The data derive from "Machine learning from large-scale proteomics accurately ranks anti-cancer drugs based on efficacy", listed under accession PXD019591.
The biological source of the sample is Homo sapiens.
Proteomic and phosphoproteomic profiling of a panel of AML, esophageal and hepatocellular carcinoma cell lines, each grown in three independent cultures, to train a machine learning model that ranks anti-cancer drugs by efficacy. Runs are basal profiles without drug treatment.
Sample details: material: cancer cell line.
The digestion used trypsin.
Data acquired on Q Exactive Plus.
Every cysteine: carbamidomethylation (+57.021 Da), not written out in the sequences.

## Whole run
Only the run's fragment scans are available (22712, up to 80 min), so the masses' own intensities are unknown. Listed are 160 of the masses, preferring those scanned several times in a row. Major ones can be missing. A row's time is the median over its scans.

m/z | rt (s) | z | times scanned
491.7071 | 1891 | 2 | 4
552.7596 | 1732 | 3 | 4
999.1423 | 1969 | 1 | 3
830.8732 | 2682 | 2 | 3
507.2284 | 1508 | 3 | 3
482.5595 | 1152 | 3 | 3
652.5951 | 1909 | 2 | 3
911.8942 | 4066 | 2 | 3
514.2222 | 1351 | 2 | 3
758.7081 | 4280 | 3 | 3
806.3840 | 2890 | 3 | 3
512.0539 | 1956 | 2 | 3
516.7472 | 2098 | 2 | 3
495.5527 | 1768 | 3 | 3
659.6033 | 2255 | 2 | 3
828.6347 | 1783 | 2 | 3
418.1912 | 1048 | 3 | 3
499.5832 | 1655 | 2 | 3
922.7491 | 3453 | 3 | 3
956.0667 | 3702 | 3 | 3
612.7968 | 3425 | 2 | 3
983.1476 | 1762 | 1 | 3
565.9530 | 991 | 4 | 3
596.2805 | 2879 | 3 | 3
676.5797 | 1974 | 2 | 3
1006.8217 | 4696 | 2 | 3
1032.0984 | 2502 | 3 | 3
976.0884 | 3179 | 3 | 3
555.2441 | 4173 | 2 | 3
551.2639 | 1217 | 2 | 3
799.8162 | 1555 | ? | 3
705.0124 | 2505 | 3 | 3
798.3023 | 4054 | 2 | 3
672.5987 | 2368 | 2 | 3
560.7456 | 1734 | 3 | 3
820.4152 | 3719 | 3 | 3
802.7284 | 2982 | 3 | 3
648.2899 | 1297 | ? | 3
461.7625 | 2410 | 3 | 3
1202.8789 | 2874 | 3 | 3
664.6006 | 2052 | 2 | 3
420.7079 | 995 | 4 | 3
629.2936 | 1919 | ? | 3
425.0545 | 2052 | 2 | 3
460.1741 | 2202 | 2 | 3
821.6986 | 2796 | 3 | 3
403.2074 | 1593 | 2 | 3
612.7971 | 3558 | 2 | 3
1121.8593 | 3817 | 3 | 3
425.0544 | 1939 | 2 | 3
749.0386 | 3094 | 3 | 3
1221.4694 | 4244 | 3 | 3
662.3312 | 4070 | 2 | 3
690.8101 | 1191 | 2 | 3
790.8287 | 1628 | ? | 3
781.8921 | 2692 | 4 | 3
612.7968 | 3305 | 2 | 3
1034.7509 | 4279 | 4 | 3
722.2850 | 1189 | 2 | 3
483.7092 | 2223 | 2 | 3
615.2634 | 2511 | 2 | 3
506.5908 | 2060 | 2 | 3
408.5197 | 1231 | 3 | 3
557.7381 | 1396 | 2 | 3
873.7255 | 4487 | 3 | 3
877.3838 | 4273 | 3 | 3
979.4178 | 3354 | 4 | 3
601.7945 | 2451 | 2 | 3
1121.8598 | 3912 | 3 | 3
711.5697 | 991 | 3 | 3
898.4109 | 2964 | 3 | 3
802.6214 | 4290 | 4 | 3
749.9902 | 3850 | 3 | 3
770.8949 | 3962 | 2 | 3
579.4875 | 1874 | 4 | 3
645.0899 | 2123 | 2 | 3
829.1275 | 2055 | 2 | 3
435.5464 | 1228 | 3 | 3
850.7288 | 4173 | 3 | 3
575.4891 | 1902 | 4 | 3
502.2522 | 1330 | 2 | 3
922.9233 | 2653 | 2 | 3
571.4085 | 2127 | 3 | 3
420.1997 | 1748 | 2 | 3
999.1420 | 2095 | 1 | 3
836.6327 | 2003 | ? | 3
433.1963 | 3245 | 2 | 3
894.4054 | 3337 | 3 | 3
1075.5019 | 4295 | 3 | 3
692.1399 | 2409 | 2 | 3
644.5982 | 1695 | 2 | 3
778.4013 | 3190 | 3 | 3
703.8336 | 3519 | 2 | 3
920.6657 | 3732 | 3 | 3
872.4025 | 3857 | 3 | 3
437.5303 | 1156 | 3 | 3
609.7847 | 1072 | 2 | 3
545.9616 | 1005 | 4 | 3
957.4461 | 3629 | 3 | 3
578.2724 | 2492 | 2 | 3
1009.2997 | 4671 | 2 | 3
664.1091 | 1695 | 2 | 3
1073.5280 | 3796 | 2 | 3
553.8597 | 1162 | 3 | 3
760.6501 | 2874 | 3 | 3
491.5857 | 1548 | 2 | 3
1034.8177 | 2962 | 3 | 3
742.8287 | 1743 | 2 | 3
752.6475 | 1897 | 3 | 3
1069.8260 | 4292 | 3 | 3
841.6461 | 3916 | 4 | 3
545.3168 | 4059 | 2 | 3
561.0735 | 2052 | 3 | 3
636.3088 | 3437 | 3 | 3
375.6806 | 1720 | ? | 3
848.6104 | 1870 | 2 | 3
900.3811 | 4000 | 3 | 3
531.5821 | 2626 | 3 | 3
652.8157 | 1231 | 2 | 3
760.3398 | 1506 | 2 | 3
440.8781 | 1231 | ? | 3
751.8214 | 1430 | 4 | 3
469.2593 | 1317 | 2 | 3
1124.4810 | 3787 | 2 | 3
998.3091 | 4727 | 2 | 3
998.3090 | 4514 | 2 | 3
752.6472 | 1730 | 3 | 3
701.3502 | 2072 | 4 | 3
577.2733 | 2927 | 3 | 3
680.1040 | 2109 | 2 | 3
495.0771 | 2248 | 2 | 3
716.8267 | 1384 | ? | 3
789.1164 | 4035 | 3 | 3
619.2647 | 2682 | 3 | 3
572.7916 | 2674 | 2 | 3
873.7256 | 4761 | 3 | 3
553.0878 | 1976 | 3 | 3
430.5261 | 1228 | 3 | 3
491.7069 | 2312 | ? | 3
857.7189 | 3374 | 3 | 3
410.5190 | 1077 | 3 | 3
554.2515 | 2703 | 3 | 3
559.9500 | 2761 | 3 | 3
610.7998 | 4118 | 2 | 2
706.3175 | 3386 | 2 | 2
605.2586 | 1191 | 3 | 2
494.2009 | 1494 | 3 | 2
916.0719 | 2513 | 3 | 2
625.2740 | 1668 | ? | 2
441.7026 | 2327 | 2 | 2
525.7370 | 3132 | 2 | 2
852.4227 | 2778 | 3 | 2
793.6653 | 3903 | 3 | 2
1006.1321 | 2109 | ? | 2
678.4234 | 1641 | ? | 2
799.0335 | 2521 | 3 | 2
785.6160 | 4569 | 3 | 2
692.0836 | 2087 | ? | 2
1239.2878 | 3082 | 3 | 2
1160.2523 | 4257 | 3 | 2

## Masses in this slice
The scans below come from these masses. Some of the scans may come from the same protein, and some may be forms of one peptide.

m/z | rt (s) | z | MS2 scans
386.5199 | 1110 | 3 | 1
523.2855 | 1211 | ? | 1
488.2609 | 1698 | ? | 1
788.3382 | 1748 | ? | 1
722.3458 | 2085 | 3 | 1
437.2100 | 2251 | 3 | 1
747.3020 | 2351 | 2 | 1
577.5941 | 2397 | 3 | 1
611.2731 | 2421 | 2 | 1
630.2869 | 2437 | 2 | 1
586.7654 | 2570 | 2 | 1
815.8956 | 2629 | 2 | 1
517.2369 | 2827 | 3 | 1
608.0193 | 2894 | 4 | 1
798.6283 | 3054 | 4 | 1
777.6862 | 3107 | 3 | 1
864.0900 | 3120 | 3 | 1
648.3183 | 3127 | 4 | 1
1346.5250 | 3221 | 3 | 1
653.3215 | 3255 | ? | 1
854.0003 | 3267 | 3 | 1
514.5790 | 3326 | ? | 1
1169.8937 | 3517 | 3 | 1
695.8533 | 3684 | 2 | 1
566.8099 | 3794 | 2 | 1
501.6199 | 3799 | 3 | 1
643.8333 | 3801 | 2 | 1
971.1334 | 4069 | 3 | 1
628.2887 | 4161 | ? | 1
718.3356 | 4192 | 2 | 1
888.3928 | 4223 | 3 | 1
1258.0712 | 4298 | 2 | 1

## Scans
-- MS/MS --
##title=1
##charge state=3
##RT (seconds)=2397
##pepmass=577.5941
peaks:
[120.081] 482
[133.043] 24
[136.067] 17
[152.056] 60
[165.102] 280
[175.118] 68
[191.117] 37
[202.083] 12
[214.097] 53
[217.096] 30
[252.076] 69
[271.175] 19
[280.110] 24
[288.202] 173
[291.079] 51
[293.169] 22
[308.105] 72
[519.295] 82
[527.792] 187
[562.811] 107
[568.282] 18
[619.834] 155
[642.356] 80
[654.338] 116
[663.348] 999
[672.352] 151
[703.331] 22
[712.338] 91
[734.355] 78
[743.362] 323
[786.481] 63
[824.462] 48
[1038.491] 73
Ion assignments: 175.118 = y1 +R | 288.202 = y2 +L | 293.169 = y5++ +PAE | 642.356 = y6 +G | 568.282 = y10++ | 712.338 = y13++ +SNS | 308.105 = b2 +FC | 271.175 = y2-NH3 | 824.462 = y8-H3PO4 | 519.295 = y10-H3PO4++ | 562.811 = y11-H3PO4++ | 619.834 = y12-H3PO4++ | 663.348 = y13-H3PO4++ | 703.331 = y13-H2O++ | 743.362 = y14-H3PO4++ | 280.110 = a2 | 202.083 = internal SN | 120.081 = imm F | 133.043 = imm C(cam)
Suggested sequence: FCSNSGRLS[Phospho]GPAELR (0.99)
From: Melanoma inhibitory activity protein 2 (MIA2, Q96PC5)

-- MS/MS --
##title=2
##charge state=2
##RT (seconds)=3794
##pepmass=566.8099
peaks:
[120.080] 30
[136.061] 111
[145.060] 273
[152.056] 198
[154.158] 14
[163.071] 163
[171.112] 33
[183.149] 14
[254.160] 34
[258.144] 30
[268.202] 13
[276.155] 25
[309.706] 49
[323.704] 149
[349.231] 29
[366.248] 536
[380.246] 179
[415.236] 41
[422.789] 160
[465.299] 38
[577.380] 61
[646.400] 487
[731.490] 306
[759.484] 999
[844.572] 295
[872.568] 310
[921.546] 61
Ion assignments: 163.071 = y2 +GS | 276.155 = y3 +I | 577.380 = b5 | 145.060 = y2-H2O | 258.144 = y3-H2O | 921.546 = y9-H3PO4 | 349.231 = b3-H2O | 646.400 = b6-H3PO4 | 323.704 = b6-H3PO4++ | 759.484 = b7-H3PO4 | 380.246 = b7-H3PO4++ | 872.568 = b8-H3PO4 | 465.299 = b9-H3PO4++ | 183.149 = a2 | 171.112 = internal IG | 254.160 = internal PR
Suggested sequence: IPRPLS[Phospho]LIGS (0.99)
From: Dedicator of cytokinesis protein 10 (DOCK10, Q96BY6)

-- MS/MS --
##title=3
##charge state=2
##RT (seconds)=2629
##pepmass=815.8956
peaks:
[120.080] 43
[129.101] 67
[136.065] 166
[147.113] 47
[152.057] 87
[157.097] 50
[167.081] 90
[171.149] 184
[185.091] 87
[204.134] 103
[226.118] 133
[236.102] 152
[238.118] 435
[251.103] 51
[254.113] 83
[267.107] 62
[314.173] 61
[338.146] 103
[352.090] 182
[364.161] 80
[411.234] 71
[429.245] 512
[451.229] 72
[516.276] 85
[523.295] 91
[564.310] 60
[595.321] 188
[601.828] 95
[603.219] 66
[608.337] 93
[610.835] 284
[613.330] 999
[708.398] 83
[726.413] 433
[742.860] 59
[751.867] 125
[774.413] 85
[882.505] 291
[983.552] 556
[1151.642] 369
Ion assignments: 147.113 = y1 +K | 204.134 = y2 +G | 429.245 = y4 +PQ | 516.276 = y5 +S | 613.330 = y6 +P | 726.413 = y7 +L | 882.505 = y9 +GV | 983.552 = y10 +T | 1151.642 = y12 +PA | 751.867 = y15++ +PSS[Phospho] | 226.118 = b3 +GAP | 129.101 = y1-H2O | 411.234 = y4-H2O | 595.321 = y6-H2O | 708.398 = y7-H2O | 610.835 = y13-H3PO4++ | 742.860 = y15-H2O++ | 157.097 = internal GV | 167.081 = internal PS-H2O | 185.091 = internal PS | 352.090 = internal PSS[Phospho]
Suggested sequence: GAPSS[Phospho]PATGVLPSPQGK (0.98)
From: Nucleoporin NUP188 (NUP188, Q5SRE5)

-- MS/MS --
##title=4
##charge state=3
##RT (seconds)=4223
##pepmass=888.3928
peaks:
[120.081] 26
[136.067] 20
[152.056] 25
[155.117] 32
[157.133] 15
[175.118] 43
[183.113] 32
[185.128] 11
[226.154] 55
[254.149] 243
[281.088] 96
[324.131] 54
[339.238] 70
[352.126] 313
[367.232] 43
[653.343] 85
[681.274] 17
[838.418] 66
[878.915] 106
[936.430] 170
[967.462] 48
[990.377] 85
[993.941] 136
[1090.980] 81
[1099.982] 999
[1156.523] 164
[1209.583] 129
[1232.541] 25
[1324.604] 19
Ion assignments: 175.118 = y1 +R | 653.343 = y5 | 838.418 = y7 +AN | 967.462 = y8 +E | 1209.583 = y10 +LE | 1324.604 = y11 +D | 878.915 = y14++ +RFE | 936.430 = y15++ +D | 993.941 = y16++ +D | 1099.982 = y18++ +PD | 1156.523 = y19++ +I | 281.088 = b2 +S[Phospho]L | 352.126 = b3 +A | 1090.980 = y18-H2O++ | 183.113 = b2-H3PO4 | 254.149 = b3-H3PO4 | 367.232 = b4-H3PO4 | 324.131 = a3 | 157.133 = internal LA-CO | 185.128 = internal LA | 120.081 = imm F
Suggested sequence: S[Phospho]LAIPDDDRFEDLEEANPFSFR (0.99)
From: a variant or close relative of Endosome-associated-trafficking regulator 1 (ENTR1, Q96C92)

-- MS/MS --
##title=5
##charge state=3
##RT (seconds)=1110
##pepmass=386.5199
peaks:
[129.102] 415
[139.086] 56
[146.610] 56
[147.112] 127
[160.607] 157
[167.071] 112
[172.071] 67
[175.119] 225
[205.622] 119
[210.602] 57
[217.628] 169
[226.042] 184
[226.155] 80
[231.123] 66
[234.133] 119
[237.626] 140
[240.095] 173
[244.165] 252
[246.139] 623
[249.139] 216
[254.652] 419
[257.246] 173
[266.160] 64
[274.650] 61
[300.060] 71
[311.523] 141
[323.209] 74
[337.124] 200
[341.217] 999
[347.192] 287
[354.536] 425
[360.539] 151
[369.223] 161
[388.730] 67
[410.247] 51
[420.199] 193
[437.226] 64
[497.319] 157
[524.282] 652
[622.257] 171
Ion assignments: 147.112 = y1 +K | 244.165 = y2 +P | 341.217 = y3 +P | 622.257 = y6 +GGS[Phospho] | 266.160 = b2 +KH | 437.226 = b4 +NG | 129.102 = y1-H2O | 226.155 = y2-H2O | 323.209 = y3-H2O | 205.622 = y4-H3PO4++ | 234.133 = y5-H3PO4++ | 524.282 = y6-H3PO4 | 420.199 = b4-NH3 | 210.602 = b4-NH3++
Suggested sequence: KHNGVGGS[Phospho]PPK (0.99)
From: Paired amphipathic helix protein Sin3a (SIN3A, Q96ST3)

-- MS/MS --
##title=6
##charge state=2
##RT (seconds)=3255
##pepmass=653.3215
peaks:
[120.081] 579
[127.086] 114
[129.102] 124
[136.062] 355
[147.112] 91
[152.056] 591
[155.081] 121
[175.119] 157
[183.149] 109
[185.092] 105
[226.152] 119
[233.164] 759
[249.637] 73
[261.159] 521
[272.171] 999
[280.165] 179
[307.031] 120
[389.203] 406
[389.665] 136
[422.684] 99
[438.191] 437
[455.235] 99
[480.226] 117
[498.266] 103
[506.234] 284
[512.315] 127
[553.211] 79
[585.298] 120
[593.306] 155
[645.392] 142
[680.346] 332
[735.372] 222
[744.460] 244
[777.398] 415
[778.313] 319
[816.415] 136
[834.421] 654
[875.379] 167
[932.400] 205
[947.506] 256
Ion assignments: 175.119 = y1 +R | 272.171 = y2 +P | 553.211 = y5 +GGS[Phospho] | 389.665 = y7++ +PQ | 875.379 = y8 +P | 438.191 = y8++ | 932.400 = y9 +G | 261.159 = b2 +FL | 455.235 = y5-H3PO4 | 680.346 = y7-H3PO4 | 777.398 = y8-H3PO4 | 389.203 = y8-H3PO4++ | 834.421 = y9-H3PO4 | 947.506 = y10-H3PO4 | 233.164 = a2 | 127.086 = internal GP-CO | 155.081 = internal GP | 120.081 = imm F
Suggested sequence: FLLGPPQGGS[Phospho]PR (0.99)
From: Structure-specific endonuclease subunit SLX4 (SLX4, Q8IY92)

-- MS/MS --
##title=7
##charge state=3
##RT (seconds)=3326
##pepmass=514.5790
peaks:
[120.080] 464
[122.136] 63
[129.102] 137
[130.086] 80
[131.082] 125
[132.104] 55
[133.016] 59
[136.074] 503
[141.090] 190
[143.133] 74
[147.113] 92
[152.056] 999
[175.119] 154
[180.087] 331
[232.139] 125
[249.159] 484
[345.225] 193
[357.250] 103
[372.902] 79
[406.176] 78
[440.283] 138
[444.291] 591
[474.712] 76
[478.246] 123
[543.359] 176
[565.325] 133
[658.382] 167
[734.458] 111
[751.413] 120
Ion assignments: 175.119 = y1 +R | 232.139 = y2 +G | 345.225 = y3 +L | 444.291 = y4 +V | 543.359 = y5 +V | 658.382 = y6 +D
Suggested sequence: S[Phospho]ASTDLGTADVVLGR (0.30) / SAS[Phospho]TDLGTADVVLGR (0.25) / SASTDLGT[Phospho]ADVVLGR (0.25) / SAST[Phospho]DLGTADVVLGR (0.10)
Positional isomers that this scan does not fully resolve.
From: R3H domain-containing protein 2 (R3HDM2, Q9Y2K5)

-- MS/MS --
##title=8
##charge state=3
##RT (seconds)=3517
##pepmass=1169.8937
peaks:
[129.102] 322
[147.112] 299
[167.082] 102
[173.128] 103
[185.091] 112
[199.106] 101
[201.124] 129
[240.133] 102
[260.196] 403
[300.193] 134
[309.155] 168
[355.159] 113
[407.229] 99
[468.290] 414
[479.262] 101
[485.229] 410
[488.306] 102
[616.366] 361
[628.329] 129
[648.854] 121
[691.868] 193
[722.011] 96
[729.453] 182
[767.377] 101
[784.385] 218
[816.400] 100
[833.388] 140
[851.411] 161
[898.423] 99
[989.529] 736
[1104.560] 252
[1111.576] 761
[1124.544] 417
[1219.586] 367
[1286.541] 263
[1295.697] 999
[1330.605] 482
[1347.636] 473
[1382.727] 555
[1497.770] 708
Ion assignments: 147.112 = y1 +K | 260.196 = y2 +L | 616.366 = y6 | 729.453 = y7 +L | 1295.697 = y13 | 1382.727 = y14 +S | 691.868 = y14++ | 1497.770 = y15 +D | 1111.576 = y22++ | 628.329 = b6 | 1286.541 = b12 | 129.102 = y1-H2O | 240.133 = b2-H2O | 185.091 = b3-H2O++ | 784.385 = b8-H3PO4 | 309.155 = internal PPN | 479.262 = internal PPNLG
Suggested sequence: KEELGASS[Phospho]PSYGPPNLGFVDSPSSGTHLGGLELK (0.60) / KEELGAS[Phospho]SPSYGPPNLGFVDSPSSGTHLGGLELK (0.15) / KEELGASSPS[Phospho]YGPPNLGFVDSPSSGTHLGGLELK (0.10) / KEELGASSPSY[Phospho]GPPNLGFVDSPSSGTHLGGLELK (0.05)
Positional isomers that this scan does not fully resolve.
From: Histone-lysine N-methyltransferase 2D (KMT2D, O14686)

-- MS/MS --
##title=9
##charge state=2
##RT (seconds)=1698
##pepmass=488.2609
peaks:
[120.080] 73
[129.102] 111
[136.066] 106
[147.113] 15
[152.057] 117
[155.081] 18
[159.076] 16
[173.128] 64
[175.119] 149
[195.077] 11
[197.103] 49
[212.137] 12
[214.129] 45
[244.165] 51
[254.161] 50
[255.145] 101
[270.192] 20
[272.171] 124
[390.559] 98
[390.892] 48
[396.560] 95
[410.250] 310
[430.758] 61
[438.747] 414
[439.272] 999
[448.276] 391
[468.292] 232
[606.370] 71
Ion assignments: 175.119 = y1 +R | 272.171 = y2 +P | 468.292 = y4 +PV | 214.129 = b2 +GR | 255.145 = y2-NH3 | 197.103 = b2-NH3 | 410.250 = b4-H3PO4 | 254.161 = b5-H3PO4++ | 606.370 = b6-H3PO4 | 439.272 = precursor-H3PO4++ | 270.192 = internal RI
Suggested sequence: GRIT[Phospho]PVPR (0.99)
From: KAT8 regulatory NSL complex subunit 2 (KANSL2, Q9H9L4)

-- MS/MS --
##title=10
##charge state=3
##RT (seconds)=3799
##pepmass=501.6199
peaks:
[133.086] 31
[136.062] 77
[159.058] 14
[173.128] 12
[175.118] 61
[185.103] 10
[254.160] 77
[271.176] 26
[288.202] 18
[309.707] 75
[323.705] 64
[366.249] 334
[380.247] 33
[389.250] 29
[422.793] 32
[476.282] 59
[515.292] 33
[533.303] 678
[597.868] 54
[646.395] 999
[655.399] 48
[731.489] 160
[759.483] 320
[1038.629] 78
Ion assignments: 175.118 = y1 +R | 288.202 = y2 +L | 389.250 = y3 +T | 476.282 = y4 +S | 533.303 = y5 +G | 646.395 = y6 +I | 271.176 = y2-NH3 | 515.292 = y5-H2O | 1038.629 = y10-H3PO4 | 597.868 = y11-H3PO4++ | 323.705 = b6-H3PO4++ | 254.160 = internal PR
Suggested sequence: IPRPLS[Phospho]LIGSTLR (0.99)
From: Dedicator of cytokinesis protein 10 (DOCK10, Q96BY6)

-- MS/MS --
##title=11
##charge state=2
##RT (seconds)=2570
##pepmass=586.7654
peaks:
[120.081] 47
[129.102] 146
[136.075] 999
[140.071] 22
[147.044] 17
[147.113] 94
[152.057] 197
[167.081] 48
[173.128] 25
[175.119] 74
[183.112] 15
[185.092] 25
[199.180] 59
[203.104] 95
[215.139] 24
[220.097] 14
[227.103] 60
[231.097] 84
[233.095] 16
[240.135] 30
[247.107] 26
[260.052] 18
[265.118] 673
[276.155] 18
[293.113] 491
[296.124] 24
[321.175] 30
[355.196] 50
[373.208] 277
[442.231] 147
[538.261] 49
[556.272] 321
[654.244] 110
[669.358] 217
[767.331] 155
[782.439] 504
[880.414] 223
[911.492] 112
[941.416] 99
Ion assignments: 147.113 = y1 +K | 276.155 = y2 +E | 373.208 = y3 +P | 654.244 = y5 +NS[Phospho] | 767.331 = y6 +L | 880.414 = y7 +I | 293.113 = b2 +YE | 129.102 = y1-H2O | 355.196 = y3-H2O | 442.231 = y4-H3PO4 | 556.272 = y5-H3PO4 | 669.358 = y6-H3PO4 | 782.439 = y7-H3PO4 | 265.118 = a2 | 227.103 = internal PE | 136.075 = imm Y
Suggested sequence: YEILNS[Phospho]PEK (0.99)
From: 14-3-3 protein zeta/delta (YWHAZ, P63104) (or a close relative)

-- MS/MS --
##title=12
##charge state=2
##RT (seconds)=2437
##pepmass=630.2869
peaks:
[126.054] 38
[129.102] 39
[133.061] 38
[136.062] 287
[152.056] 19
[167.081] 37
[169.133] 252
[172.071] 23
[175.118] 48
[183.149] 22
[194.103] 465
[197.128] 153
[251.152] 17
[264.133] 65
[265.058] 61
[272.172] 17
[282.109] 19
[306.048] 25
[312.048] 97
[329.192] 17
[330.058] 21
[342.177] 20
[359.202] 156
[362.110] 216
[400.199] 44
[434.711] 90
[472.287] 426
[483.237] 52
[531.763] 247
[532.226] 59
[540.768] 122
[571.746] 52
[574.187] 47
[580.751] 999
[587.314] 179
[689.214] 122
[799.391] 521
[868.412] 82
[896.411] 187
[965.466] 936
Ion assignments: 175.118 = y1 +R | 359.202 = y3 +PS | 472.287 = y4 +L | 587.314 = y5 +D | 799.391 = y7 +PD | 400.199 = y7++ | 532.226 = y9++ +PS[Phospho] | 580.751 = y10++ +P | 197.128 = b2 +VP | 342.177 = y3-NH3 | 868.412 = y8-H3PO4 | 434.711 = y8-H3PO4++ | 965.466 = y9-H3PO4 | 483.237 = y9-H3PO4++ | 531.763 = y10-H3PO4++ | 571.746 = y10-H2O++ | 169.133 = a2 | 265.058 = internal PS[Phospho] | 362.110 = internal PPS[Phospho] | 574.187 = internal PPS[Phospho]PD | 689.214 = internal PPS[Phospho]PDD
Suggested sequence: VPPS[Phospho]PDDLPSR (0.99)
From: Synaptotagmin-like protein 1 (SYTL1, Q8IYJ3)

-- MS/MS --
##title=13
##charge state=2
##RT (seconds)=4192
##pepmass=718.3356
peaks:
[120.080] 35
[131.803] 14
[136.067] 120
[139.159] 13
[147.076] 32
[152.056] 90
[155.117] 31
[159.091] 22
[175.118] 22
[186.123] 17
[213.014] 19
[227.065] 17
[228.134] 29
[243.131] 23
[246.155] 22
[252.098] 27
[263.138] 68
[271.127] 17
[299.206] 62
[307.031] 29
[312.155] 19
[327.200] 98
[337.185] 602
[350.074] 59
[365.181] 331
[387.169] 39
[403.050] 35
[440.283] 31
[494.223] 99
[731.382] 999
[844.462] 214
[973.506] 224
Ion assignments: no ion series assigned
Suggested sequence: unassigned

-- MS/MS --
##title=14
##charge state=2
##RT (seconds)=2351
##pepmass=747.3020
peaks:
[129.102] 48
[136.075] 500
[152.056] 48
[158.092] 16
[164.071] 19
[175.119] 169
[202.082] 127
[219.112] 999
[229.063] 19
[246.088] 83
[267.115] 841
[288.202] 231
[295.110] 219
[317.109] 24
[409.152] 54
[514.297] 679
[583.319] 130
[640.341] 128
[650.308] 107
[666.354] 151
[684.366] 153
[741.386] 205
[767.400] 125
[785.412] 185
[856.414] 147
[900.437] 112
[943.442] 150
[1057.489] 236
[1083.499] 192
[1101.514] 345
Ion assignments: 175.119 = y1 +R | 288.202 = y2 +L | 514.297 = y4 +PE | 295.110 = b2 +YM | 409.152 = b3 +N | 158.092 = y1-NH3 | 583.319 = y5-H3PO4 | 684.366 = y6-H3PO4 | 785.412 = y7-H3PO4 | 900.437 = y8-H3PO4 | 1101.514 = y10-H3PO4 | 267.115 = a2 | 202.082 = internal NS | 246.088 = internal MN | 317.109 = internal NSD | 136.075 = imm Y
Suggested sequence: YMNSDTTS[Phospho]PELR (0.98)
From: Paired amphipathic helix protein Sin3a (SIN3A, Q96ST3)

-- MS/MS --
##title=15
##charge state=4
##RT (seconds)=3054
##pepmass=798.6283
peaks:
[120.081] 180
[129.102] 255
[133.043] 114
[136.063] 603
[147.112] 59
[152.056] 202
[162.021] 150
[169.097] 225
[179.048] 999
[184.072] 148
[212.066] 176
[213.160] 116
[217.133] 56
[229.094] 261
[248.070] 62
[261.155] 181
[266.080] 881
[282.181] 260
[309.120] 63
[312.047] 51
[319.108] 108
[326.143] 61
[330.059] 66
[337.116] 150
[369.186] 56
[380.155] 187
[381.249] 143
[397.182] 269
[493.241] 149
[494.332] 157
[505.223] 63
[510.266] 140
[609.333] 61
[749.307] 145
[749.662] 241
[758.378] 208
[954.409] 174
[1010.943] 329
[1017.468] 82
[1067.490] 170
Ion assignments: 179.048 = y1 +C | 266.080 = y2 +S | 337.116 = y3 +A | 229.094 = b2 +NN | 326.143 = b3 +P | 397.182 = b4 +A | 510.266 = b5 +I | 609.333 = b6 +V | 248.070 = y2-H2O | 319.108 = y3-H2O | 212.066 = b2-NH3 | 309.120 = b3-NH3 | 380.155 = b4-NH3 | 493.241 = b5-NH3 | 369.186 = a4 | 169.097 = internal PA | 213.160 = internal IV | 282.181 = internal PAI | 381.249 = internal PAIV | 494.332 = internal PAIVI | 133.043 = imm C(cam)
Suggested sequence: NNPAIVIIGNNGQIHYDHQNDGASQALASC (0.90)
From: Protein ERGIC-53 (LMAN1, P49257)

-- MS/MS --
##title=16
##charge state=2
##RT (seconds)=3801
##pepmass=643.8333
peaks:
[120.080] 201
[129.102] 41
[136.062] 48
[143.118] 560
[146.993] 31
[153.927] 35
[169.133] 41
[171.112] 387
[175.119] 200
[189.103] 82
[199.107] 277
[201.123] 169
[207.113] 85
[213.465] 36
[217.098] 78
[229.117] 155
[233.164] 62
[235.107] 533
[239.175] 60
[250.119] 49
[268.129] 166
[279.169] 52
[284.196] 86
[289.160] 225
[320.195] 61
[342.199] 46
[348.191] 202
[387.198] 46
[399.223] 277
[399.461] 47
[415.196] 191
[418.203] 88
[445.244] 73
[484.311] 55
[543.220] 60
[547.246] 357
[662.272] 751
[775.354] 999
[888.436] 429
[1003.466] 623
Ion assignments: 175.119 = y1 +R | 289.160 = y2 +N | 418.203 = y3 +E | 547.246 = y4 +E | 662.272 = y5 +D | 775.354 = y6 +L | 888.436 = y7 +I | 1003.466 = y8 +D | 171.112 = b2 +GI | 284.196 = b3 +L | 399.223 = b4 +D | 143.118 = a2 | 201.123 = internal LD-CO | 229.117 = internal LD | 342.199 = internal ILD
Suggested sequence: GILDILDEENR (0.99)
From: Unconventional myosin-VI (MYO6, Q9UM54)

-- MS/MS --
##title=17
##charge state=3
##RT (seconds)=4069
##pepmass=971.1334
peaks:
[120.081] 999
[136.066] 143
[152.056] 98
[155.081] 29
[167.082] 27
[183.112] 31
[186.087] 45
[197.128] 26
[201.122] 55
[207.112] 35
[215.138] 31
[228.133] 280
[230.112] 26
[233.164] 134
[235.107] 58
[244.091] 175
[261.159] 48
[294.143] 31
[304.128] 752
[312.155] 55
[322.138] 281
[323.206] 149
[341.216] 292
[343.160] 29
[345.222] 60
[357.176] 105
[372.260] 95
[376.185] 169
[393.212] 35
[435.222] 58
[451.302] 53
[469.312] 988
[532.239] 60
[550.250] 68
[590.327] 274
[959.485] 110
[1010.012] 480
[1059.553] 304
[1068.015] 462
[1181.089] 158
Ion assignments: 372.260 = y3 +PKK | 469.312 = y4 +P | 1068.015 = y20++ | 322.138 = b3 +SSF | 435.222 = b4 +L | 550.250 = b5 +D | 451.302 = y4-H2O | 304.128 = b3-H2O | 532.239 = b5-H2O | 294.143 = a3 | 183.112 = internal VT-H2O | 186.087 = internal GQ | 201.122 = internal VT | 207.112 = internal SF-CO | 228.133 = internal QV | 233.164 = internal FL-CO | 235.107 = internal SF | 244.091 = internal DQ | 261.159 = internal FL | 323.206 = internal PPK | 343.160 = internal DQV | 357.176 = internal LDQ | 376.185 = internal FLD | 120.081 = imm F
Suggested sequence: SSFLDQVTGFLGEHGQLDGLSSS[Phospho]PPKK (0.45) / SSFLDQVTGFLGEHGQLDGLS[Phospho]SSPPKK (0.10)
Positional isomers that this scan does not fully resolve.
From: UBX domain-containing protein 7 (UBXN7, O94888), if the peptide is right

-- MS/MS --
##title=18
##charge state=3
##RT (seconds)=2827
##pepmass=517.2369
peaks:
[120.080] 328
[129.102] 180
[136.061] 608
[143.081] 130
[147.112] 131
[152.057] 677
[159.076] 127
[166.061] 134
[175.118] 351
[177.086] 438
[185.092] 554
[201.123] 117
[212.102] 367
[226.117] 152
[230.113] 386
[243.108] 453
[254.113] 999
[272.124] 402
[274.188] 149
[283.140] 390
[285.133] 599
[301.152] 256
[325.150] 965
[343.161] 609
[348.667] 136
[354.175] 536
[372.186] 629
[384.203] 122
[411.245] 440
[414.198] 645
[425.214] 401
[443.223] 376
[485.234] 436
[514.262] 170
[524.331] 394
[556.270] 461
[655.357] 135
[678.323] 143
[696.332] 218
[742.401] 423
Ion assignments: 175.118 = y1 +R | 185.092 = b2 +[Acetyl]-AA | 272.124 = b3 +S | 343.161 = b4 +A | 414.198 = b5 +A | 485.234 = b6 +A | 556.270 = b7 +A | 254.113 = b3-H2O | 325.150 = b4-H2O | 212.102 = internal GGP | 230.113 = internal ASA | 301.152 = internal ASAA
Suggested sequence: [Acetyl]-AASAAAAELQAS[Phospho]GGPR (0.85)
From: GPN-loop GTPase 1 (GPN1, Q9HCN4)
Probable second peptide in the scan: FHVGS[Phospho]AESMLHVR, 3+, precursor 517.24. Ions: 274.188 = y2 | 285.133 = b2 | 384.203 = b3 | 411.245 = y3 | 524.331 = y4 | 742.401 = y6

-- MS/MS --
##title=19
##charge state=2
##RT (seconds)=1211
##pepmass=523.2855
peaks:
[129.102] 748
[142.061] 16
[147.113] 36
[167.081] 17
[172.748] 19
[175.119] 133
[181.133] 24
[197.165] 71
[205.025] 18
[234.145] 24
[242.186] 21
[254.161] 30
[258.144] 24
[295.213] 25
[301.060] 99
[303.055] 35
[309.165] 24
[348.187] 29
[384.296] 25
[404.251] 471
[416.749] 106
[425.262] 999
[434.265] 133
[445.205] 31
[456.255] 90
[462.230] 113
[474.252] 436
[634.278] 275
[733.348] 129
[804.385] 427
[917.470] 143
Ion assignments: 147.113 = y1 +K | 234.145 = y2 +S | 348.187 = y3 +N | 462.230 = y4 +N | 634.278 = y6 +GD | 733.348 = y7 +V | 804.385 = y8 +A | 917.470 = y9 +L | 242.186 = b2 +KL | 129.102 = y1-H2O | 445.205 = y4-NH3 | 295.213 = b3-H2O
Suggested sequence: KLAVGDNNSK (0.99)
From: Ras GTPase-activating-like protein IQGAP1 (IQGAP1, P46940)

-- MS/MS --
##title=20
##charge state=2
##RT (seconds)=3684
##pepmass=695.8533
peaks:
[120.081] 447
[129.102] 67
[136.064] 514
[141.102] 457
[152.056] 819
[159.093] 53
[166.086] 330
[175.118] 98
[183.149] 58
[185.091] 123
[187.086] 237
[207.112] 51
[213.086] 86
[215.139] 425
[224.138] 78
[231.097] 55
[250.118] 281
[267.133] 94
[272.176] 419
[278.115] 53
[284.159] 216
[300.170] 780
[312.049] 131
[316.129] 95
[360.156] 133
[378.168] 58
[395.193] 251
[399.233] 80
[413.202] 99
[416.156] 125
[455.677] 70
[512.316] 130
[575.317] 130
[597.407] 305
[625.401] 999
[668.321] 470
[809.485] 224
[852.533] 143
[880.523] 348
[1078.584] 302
Ion assignments: 215.139 = y2 +PV | 399.233 = b3 +RLE | 512.316 = b4 +L | 625.401 = b5 +L | 809.485 = b7 +PS | 880.523 = b8 +A | 284.159 = y3-H3PO4 | 413.202 = y4-H3PO4 | 668.321 = y7-H3PO4 | 1078.584 = b10-H3PO4 | 597.407 = a5
Suggested sequence: RLELLPSAES[Phospho]PV (0.99)
From: Mediator of RNA polymerase II transcription subunit 26 (MED26, O95402)

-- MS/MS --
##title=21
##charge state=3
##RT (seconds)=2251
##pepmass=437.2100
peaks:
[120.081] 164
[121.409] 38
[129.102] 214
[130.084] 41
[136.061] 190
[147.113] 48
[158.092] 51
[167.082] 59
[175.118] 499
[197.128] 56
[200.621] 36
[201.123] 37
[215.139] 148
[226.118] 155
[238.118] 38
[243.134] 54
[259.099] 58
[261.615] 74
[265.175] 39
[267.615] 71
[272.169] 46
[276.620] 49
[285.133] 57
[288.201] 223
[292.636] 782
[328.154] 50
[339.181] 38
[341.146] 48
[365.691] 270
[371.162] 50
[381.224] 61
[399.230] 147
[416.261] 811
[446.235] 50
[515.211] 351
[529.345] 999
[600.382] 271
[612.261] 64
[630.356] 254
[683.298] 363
Ion assignments: 175.118 = y1 +R | 288.201 = y2 +L | 416.261 = y3 +Q | 529.345 = y4 +I | 265.175 = y4++ | 600.382 = y5 +A | 158.092 = y1-NH3 | 399.230 = y3-NH3 | 226.118 = b2-H2O | 515.211 = b5-H3PO4 | 612.261 = b6-H3PO4 | 683.298 = b7-H3PO4
Suggested sequence: DKSDS[Phospho]PAIQLR (0.90) / DKS[Phospho]DSPAIQLR (0.10)
Positional isomers that this scan does not fully resolve.
From: Paired amphipathic helix protein Sin3a (SIN3A, Q96ST3)

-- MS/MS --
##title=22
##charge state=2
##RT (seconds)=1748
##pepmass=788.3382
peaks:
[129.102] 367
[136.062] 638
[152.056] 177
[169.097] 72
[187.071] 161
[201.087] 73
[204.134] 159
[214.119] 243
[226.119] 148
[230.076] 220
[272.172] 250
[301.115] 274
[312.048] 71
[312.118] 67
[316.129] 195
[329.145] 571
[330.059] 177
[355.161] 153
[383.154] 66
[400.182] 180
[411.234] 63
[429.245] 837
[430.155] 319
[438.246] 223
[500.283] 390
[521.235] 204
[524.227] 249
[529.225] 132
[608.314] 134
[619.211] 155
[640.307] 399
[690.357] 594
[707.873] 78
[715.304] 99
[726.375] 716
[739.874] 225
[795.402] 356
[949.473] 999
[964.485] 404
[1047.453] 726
Ion assignments: 204.134 = y2 +GK | 429.245 = y4 +PQ | 500.283 = y5 +A | 726.375 = y7 +PE | 1047.453 = y10 +PGS[Phospho] | 524.227 = y10++ | 214.119 = b2 +VN | 329.145 = b3 +D | 400.182 = b4 +A | 529.225 = b5 +E | 129.102 = y1-H2O | 411.234 = y4-H2O | 795.402 = y8-H3PO4 | 949.473 = y10-H3PO4 | 312.118 = b3-NH3 | 383.154 = b4-NH3 | 169.097 = internal AP | 187.071 = internal DA | 201.087 = internal AE | 226.119 = internal PQ | 230.076 = internal ND | 301.115 = internal NDA | 355.161 = internal AEPG | 430.155 = internal NDAE | 619.211 = internal PGS[Phospho]PEA
Suggested sequence: VNDAEPGS[Phospho]PEAPQGK (0.99)
From: ATP-dependent RNA helicase DDX51 (DDX51, Q8N8A6)

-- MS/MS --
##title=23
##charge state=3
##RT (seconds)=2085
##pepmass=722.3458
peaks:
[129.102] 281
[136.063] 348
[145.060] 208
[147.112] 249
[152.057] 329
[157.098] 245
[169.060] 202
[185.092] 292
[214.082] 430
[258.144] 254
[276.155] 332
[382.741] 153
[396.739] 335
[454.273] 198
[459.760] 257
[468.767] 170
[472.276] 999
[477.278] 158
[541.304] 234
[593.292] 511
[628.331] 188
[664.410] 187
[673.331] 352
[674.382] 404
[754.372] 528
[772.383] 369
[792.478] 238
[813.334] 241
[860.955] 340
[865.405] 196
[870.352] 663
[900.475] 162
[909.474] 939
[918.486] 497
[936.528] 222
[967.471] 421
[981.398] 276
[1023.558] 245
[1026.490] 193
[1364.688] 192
Ion assignments: 147.112 = y1 +K | 276.155 = y2 +E | 472.276 = y4 +PV | 813.334 = y7 +SSS[Phospho] | 870.352 = y8 +G | 967.471 = y18++ | 145.060 = b2 +GS | 1023.558 = b10 | 129.102 = y1-H2O | 258.144 = y2-H2O | 628.331 = y6-H3PO4 | 772.383 = y8-H3PO4 | 981.398 = y9-NH3 | 918.486 = y18-H3PO4++ | 214.082 = b3-H2O | 157.098 = internal SP-CO | 185.092 = internal SP | 664.410 = internal PSIRPI
Suggested sequence: GSSPSIRPIQGSQGSSS[Phospho]PVEK (0.90) / GSSPSIRPIQGSQGSS[Phospho]SPVEK (0.05)
Positional isomers that this scan does not fully resolve.
From: Ubiquitin carboxyl-terminal hydrolase BAP1 (BAP1, Q92560)

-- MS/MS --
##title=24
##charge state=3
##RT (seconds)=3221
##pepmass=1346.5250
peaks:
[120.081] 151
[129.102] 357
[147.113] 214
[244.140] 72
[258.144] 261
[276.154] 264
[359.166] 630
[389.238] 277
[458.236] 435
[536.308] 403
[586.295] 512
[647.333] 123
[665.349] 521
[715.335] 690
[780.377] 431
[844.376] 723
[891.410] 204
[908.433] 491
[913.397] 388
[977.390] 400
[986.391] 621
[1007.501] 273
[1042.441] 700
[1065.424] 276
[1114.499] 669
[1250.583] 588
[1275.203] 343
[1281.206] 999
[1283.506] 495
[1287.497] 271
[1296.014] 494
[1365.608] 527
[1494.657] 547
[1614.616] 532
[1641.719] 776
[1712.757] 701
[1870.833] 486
Ion assignments: 147.113 = y1 +K | 276.154 = y2 +E | 389.238 = y3 +L | 536.308 = y4 +F | 665.349 = y5 +E | 780.377 = y6 +D | 908.433 = y7 +Q | 1007.501 = y8 +V | 1250.583 = y10 +NE | 1365.608 = y11 +D | 1494.657 = y12 +E | 1641.719 = y13 +F | 1712.757 = y14 +A | 1870.833 = y16 +SA | 1114.499 = y19++ +NKD | 244.140 = b2 +RS | 359.166 = b3 +D | 458.236 = b4 +V | 586.295 = b5 +Q | 715.335 = b6 +E | 844.376 = b7 +E | 129.102 = y1-H2O | 258.144 = y2-H2O | 647.333 = y5-H2O | 891.410 = y7-NH3 | 913.397 = b8-H3PO4 | 1042.441 = b9-H3PO4 | 120.081 = imm F
Suggested sequence: RSDVQEES[Phospho]EGS[Phospho]DTDDNKDSAAFEDNEVQDEFLEK (0.60) / RSDVQEES[Phospho]EGSDT[Phospho]DDNKDSAAFEDNEVQDEFLEK (0.30) / RSDVQEES[Phospho]EGSDTDDNKDS[Phospho]AAFEDNEVQDEFLEK (0.05)
Positional isomers that this scan does not fully resolve.
From: Tyrosine-protein kinase BAZ1B (BAZ1B, Q9UIG0)

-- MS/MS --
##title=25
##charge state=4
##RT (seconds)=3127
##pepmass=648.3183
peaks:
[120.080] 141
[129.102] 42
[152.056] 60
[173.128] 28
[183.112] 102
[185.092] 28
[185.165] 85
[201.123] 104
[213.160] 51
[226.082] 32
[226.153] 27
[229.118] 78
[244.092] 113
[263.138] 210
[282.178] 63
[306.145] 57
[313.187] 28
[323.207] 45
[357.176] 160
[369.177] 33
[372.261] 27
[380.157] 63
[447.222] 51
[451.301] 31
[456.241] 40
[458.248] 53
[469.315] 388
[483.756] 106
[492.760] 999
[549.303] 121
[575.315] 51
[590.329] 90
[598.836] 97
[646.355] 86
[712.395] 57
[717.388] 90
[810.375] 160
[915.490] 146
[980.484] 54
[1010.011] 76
Ion assignments: 372.261 = y3 +PKK | 469.315 = y4 +P | 810.375 = y7 +SSS[Phospho] | 980.484 = y9 +GL | 229.118 = b2 +LD | 357.176 = b3 +Q | 456.241 = b4 +V | 129.102 = y1-H2O | 451.301 = y4-H2O | 313.187 = y6-H3PO4++ | 712.395 = y7-H3PO4 | 201.123 = a2 | 306.145 = internal TGF | 323.207 = internal PPK | 447.222 = internal FLGE | 120.080 = imm F
Suggested sequence: LDQVTGFLGEHGQLDGLSSS[Phospho]PPKK (0.60) / LDQVTGFLGEHGQLDGLSS[Phospho]SPPKK (0.25)
Positional isomers that this scan does not fully resolve.
From: UBX domain-containing protein 7 (UBXN7, O94888)

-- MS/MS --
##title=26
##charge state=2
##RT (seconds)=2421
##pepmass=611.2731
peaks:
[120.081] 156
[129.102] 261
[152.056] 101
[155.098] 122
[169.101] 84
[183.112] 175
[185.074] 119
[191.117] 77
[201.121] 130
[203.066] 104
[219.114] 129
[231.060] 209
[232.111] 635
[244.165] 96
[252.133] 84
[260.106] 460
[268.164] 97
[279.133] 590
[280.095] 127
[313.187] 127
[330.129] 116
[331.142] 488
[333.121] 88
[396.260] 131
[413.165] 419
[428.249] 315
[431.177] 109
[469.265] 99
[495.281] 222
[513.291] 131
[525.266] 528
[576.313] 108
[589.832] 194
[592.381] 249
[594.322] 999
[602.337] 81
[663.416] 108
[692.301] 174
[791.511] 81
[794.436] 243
Ion assignments: 428.249 = y4 | 692.301 = y6 +PS[Phospho] | 231.060 = b2 +DD | 330.129 = b3 +V | 431.177 = b4 +T | 129.102 = y1-H2O | 313.187 = y3-H2O | 594.322 = y6-H3PO4 | 794.436 = y8-H3PO4 | 413.165 = b4-H2O | 203.066 = a2
Suggested sequence: DDVTVPS[Phospho]PPSK (0.98)
From: RNA N(6)-adenosine-methyltransferase METTL16 (METTL16, Q86W50)

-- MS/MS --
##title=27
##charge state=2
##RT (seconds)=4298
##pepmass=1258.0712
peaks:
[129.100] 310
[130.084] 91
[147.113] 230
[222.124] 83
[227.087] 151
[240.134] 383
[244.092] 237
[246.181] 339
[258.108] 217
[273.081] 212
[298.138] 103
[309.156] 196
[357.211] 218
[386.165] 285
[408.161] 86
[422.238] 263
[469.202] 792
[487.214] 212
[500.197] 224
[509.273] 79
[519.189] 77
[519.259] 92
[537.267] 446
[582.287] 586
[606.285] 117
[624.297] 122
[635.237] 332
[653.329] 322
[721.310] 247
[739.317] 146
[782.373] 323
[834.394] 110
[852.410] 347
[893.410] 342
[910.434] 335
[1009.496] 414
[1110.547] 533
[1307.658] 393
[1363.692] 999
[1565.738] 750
Ion assignments: 147.113 = y1 +K | 246.181 = y2 +V | 653.329 = y5 +FME | 782.373 = y6 +E | 910.434 = y7 +Q | 1009.496 = y8 +V | 1110.547 = y9 +T | 1363.692 = y12 +GPV | 1565.738 = y14 +SD | 240.134 = b2 +[Gln->pyro-Glu]-QK | 635.237 = b5 +S[Phospho]LD | 129.100 = y1-H2O | 130.084 = y1-NH3 | 357.211 = y3-H2O | 893.410 = y7-NH3 | 222.124 = b2-H2O | 309.156 = b3-H3PO4 | 422.238 = b4-H3PO4 | 537.267 = b5-H3PO4 | 624.297 = b6-H3PO4 | 739.317 = b7-H3PO4 | 852.410 = b8-H3PO4 | 258.108 = internal QE | 408.161 = internal EFM
Suggested sequence: [Gln->pyro-Glu]-QKS[Phospho]LDSDLSDGPVTVQEFMEVK (0.95)
From: ARF GTPase-activating protein GIT2 (GIT2, Q14161)

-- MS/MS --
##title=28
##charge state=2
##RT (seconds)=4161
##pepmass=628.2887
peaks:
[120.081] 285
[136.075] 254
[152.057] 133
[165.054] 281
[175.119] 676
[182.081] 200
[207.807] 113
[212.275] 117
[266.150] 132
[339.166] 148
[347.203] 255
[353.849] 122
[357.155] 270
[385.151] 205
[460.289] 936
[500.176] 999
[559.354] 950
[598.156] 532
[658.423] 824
Ion assignments: 175.119 = y1 +R | 347.203 = y3 +TA | 460.289 = y4 +L | 559.354 = y5 +V | 658.423 = y6 +V | 598.156 = b5 | 385.151 = b4-H3PO4 | 500.176 = b5-H3PO4 | 120.081 = imm F
Suggested sequence: [Gln->pyro-Glu]-QFS[Phospho]GDVVLTAR (0.99)
From: Carbonyl reductase [NADPH] 3 (CBR3, O75828)

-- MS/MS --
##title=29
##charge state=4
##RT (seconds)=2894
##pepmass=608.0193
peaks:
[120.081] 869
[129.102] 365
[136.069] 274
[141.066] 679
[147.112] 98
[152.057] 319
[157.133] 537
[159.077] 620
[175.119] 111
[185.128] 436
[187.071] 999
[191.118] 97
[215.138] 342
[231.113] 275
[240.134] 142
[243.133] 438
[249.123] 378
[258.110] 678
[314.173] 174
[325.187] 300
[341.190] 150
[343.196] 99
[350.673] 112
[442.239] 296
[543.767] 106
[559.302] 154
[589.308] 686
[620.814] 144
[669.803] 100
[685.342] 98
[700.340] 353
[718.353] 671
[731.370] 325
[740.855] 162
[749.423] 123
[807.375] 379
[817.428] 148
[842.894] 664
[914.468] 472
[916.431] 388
Ion assignments: 147.112 = y1 +K | 341.190 = y3 +GH | 442.239 = y4 +T | 589.308 = y5 +F | 817.428 = y7 +VE | 914.468 = y8 +P | 669.803 = y11++ +KES[Phospho] | 187.071 = b2 +AD | 258.110 = b3 +A | 718.353 = b7 | 129.102 = y1-H2O | 350.673 = y6-H2O++ | 620.814 = y11-H3PO4++ | 685.342 = y12-H3PO4++ | 842.894 = y15-H3PO4++ | 916.431 = y16-H3PO4++ | 700.340 = b7-H2O | 807.375 = b15-H3PO4++ | 159.077 = a2 | 157.133 = internal AL-CO | 185.128 = internal AL | 215.138 = internal LE-CO | 231.113 = internal FT-H2O | 243.133 = internal LE | 249.123 = internal FT | 120.081 = imm F
Suggested sequence: ADALEFADEEKES[Phospho]PVEFTGHK (0.99)
From: Polynucleotide 5'-hydroxyl-kinase NOL9 (NOL9, Q5SY16)

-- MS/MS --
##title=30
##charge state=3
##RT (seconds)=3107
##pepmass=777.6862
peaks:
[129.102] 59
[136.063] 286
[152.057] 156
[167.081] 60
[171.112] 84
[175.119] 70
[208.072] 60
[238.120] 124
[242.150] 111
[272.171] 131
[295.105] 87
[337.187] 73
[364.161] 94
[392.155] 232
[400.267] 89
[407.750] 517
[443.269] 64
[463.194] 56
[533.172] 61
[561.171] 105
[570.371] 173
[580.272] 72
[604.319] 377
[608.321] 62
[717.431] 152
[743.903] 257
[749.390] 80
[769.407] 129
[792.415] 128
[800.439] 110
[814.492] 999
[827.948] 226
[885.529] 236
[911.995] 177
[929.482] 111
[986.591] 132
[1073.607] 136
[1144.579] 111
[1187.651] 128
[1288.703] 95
Ion assignments: 175.119 = y1 +R | 272.171 = y2 +P | 400.267 = y3 +K | 570.371 = y5 +GL | 814.492 = y7 +PF | 407.750 = y7++ | 885.529 = y8 +A | 443.269 = y8++ | 1073.607 = y10 +ST | 1187.651 = y11 +N | 1288.703 = y12 +T | 743.903 = y14++ +PT | 827.948 = y16-H3PO4++ | 911.995 = y18-H3PO4++ | 561.171 = b5-H2O | 580.272 = b6-H3PO4 | 171.112 = internal AV
Suggested sequence: ENS[Phospho]PAVS[Phospho]PTTNSTAPFGLKPR (0.99)
From: Leucine-rich repeat and calponin homology domain-containing protein 1 (LRCH1, Q9Y2L9)

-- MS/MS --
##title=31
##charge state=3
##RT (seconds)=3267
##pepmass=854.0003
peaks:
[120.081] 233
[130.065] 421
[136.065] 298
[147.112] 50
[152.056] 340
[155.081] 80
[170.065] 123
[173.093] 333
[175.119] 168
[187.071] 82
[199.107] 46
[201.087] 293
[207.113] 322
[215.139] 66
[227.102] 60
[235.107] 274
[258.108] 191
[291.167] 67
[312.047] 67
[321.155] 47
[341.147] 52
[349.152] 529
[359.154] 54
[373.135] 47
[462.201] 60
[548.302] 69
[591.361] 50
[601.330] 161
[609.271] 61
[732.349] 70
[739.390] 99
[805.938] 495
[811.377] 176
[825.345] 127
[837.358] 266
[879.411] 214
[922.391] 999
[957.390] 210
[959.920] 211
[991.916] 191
Ion assignments: 175.119 = y1 +R | 609.271 = y5 | 825.345 = y7 +SE | 922.391 = y8 +P | 235.107 = b2 +SF | 349.152 = b3 +N | 207.113 = a2 | 321.155 = a3 | 120.081 = imm F
Suggested sequence: SFNMPS[Phospho]LDKM[Oxidation]DGSMPSEMESSR picked at isotope +1 (0.25) / SFNMPS[Phospho]LDKMDGSM[Oxidation]PSEMESSR picked at isotope +1 (0.25) / SFNM[Oxidation]PSLDKMDGS[Phospho]MPSEMESSR picked at isotope +1 (0.15) / SFNM[Oxidation]PS[Phospho]LDKMDGSMPSEMESSR picked at isotope +1 (0.05)
Positional isomers that this scan does not fully resolve.
From: Melanoma inhibitory activity protein 2 (MIA2, Q96PC5) (or a close relative), if the peptide is right

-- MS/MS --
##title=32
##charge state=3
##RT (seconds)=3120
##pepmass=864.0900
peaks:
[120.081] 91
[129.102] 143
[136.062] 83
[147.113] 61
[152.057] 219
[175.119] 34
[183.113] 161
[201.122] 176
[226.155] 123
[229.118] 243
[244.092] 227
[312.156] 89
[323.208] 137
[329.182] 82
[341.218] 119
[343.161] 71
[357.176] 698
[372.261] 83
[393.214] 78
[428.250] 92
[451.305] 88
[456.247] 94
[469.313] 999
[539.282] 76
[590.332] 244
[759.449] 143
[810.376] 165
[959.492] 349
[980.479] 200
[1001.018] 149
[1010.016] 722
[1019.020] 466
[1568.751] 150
Ion assignments: 147.113 = y1 +K | 372.261 = y3 +PK | 469.313 = y4 +P | 810.376 = y7 +SSS[Phospho] | 980.479 = y9 +GL | 229.118 = b2 +LD | 357.176 = b3 +Q | 456.247 = b4 +V | 129.102 = y1-H2O | 451.305 = y4-H2O | 1019.020 = y20-H3PO4++ | 539.282 = b5-H2O | 201.122 = a2 | 329.182 = a3 | 428.250 = a4 | 226.155 = internal PK | 244.092 = internal DQ | 323.208 = internal PPK | 343.161 = internal DQV | 120.081 = imm F
Suggested sequence: LDQVTGFLGEHGQLDGLSSS[Phospho]PPKK (0.75) / LDQVTGFLGEHGQLDGLSS[Phospho]SPPKK (0.05) / LDQVTGFLGEHGQLDGLS[Phospho]SSPPKK (0.05)
Positional isomers that this scan does not fully resolve.
From: UBX domain-containing protein 7 (UBXN7, O94888)

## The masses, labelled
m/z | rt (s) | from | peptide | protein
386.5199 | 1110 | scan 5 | KHNGVGGS[Phospho]PPK | SIN3A
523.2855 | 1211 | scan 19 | KLAVGDNNSK | IQGAP1
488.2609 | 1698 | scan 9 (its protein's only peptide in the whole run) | GRIT[Phospho]PVPR | KANSL2 (rests on one peptide)
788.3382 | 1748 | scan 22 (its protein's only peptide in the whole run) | VNDAEPGS[Phospho]PEAPQGK | DDX51 (rests on one peptide)
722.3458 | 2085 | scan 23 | GSSPSIRPIQGSQGSSS[Phospho]PVEK (site uncertain) | BAP1
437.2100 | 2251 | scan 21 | DKSDS[Phospho]PAIQLR (site uncertain) | SIN3A
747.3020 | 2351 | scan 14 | YMNSDTTS[Phospho]PELR | SIN3A
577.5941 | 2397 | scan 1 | FCSNSGRLS[Phospho]GPAELR | MIA2
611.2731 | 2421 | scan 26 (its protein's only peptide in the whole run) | DDVTVPS[Phospho]PPSK | METTL16 (rests on one peptide)
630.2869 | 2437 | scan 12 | VPPS[Phospho]PDDLPSR | SYTL1
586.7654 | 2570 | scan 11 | YEILNS[Phospho]PEK | YWHAZ (or a close relative)
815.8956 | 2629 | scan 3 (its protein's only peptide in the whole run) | GAPSS[Phospho]PATGVLPSPQGK | NUP188 (rests on one peptide)
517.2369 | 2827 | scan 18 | [Acetyl]-AASAAAAELQAS[Phospho]GGPR | GPN1
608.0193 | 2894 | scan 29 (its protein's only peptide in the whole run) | ADALEFADEEKES[Phospho]PVEFTGHK | NOL9 (rests on one peptide)
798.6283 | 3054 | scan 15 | NNPAIVIIGNNGQIHYDHQNDGASQALASC | LMAN1
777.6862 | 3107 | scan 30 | ENS[Phospho]PAVS[Phospho]PTTNSTAPFGLKPR | LRCH1
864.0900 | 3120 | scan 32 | LDQVTGFLGEHGQLDGLSSS[Phospho]PPKK (site uncertain) | UBXN7
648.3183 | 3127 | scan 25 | LDQVTGFLGEHGQLDGLSSS[Phospho]PPKK (site uncertain) | UBXN7
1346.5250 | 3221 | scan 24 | RSDVQEES[Phospho]EGS[Phospho]DTDDNKDSAAFEDNEVQDEFLEK (site uncertain) | BAZ1B
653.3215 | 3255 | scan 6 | FLLGPPQGGS[Phospho]PR | SLX4
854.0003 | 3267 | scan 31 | SFNMPS[Phospho]LDKM[Oxidation]DGSMPSEMESSR picked at isotope +1 (only a guess) | MIA2 (or a close relative), if the peptide is right
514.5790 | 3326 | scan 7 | S[Phospho]ASTDLGTADVVLGR (site uncertain) | R3HDM2
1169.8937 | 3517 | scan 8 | KEELGASS[Phospho]PSYGPPNLGFVDSPSSGTHLGGLELK (site uncertain) | KMT2D
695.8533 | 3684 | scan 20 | RLELLPSAES[Phospho]PV | MED26
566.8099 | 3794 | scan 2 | IPRPLS[Phospho]LIGS | DOCK10
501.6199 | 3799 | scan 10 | IPRPLS[Phospho]LIGSTLR | DOCK10
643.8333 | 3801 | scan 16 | GILDILDEENR | MYO6
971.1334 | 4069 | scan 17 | SSFLDQVTGFLGEHGQLDGLSSS[Phospho]PPKK (only a guess) | UBXN7, if the peptide is right
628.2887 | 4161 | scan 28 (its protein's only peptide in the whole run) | [Gln->pyro-Glu]-QFS[Phospho]GDVVLTAR | CBR3 (rests on one peptide)
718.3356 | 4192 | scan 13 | not assigned | -
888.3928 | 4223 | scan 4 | S[Phospho]LAIPDDDRFEDLEEANPFSFR | a variant or close relative of ENTR1
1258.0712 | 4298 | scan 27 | [Gln->pyro-Glu]-QKS[Phospho]LDSDLSDGPVTVQEFMEVK | GIT2

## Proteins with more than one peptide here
- Scans 2 and 10: 2 peptides of Dedicator of cytokinesis protein 10 (DOCK10, Q96BY6). These scans cover residues 1313-1325 of its 2186 residues.
- Scans 5, 14 and 21: 3 peptides of Paired amphipathic helix protein Sin3a (SIN3A, Q96ST3). These scans cover residues 853-863, 936-946 and 1105-1116 of its 1273 residues.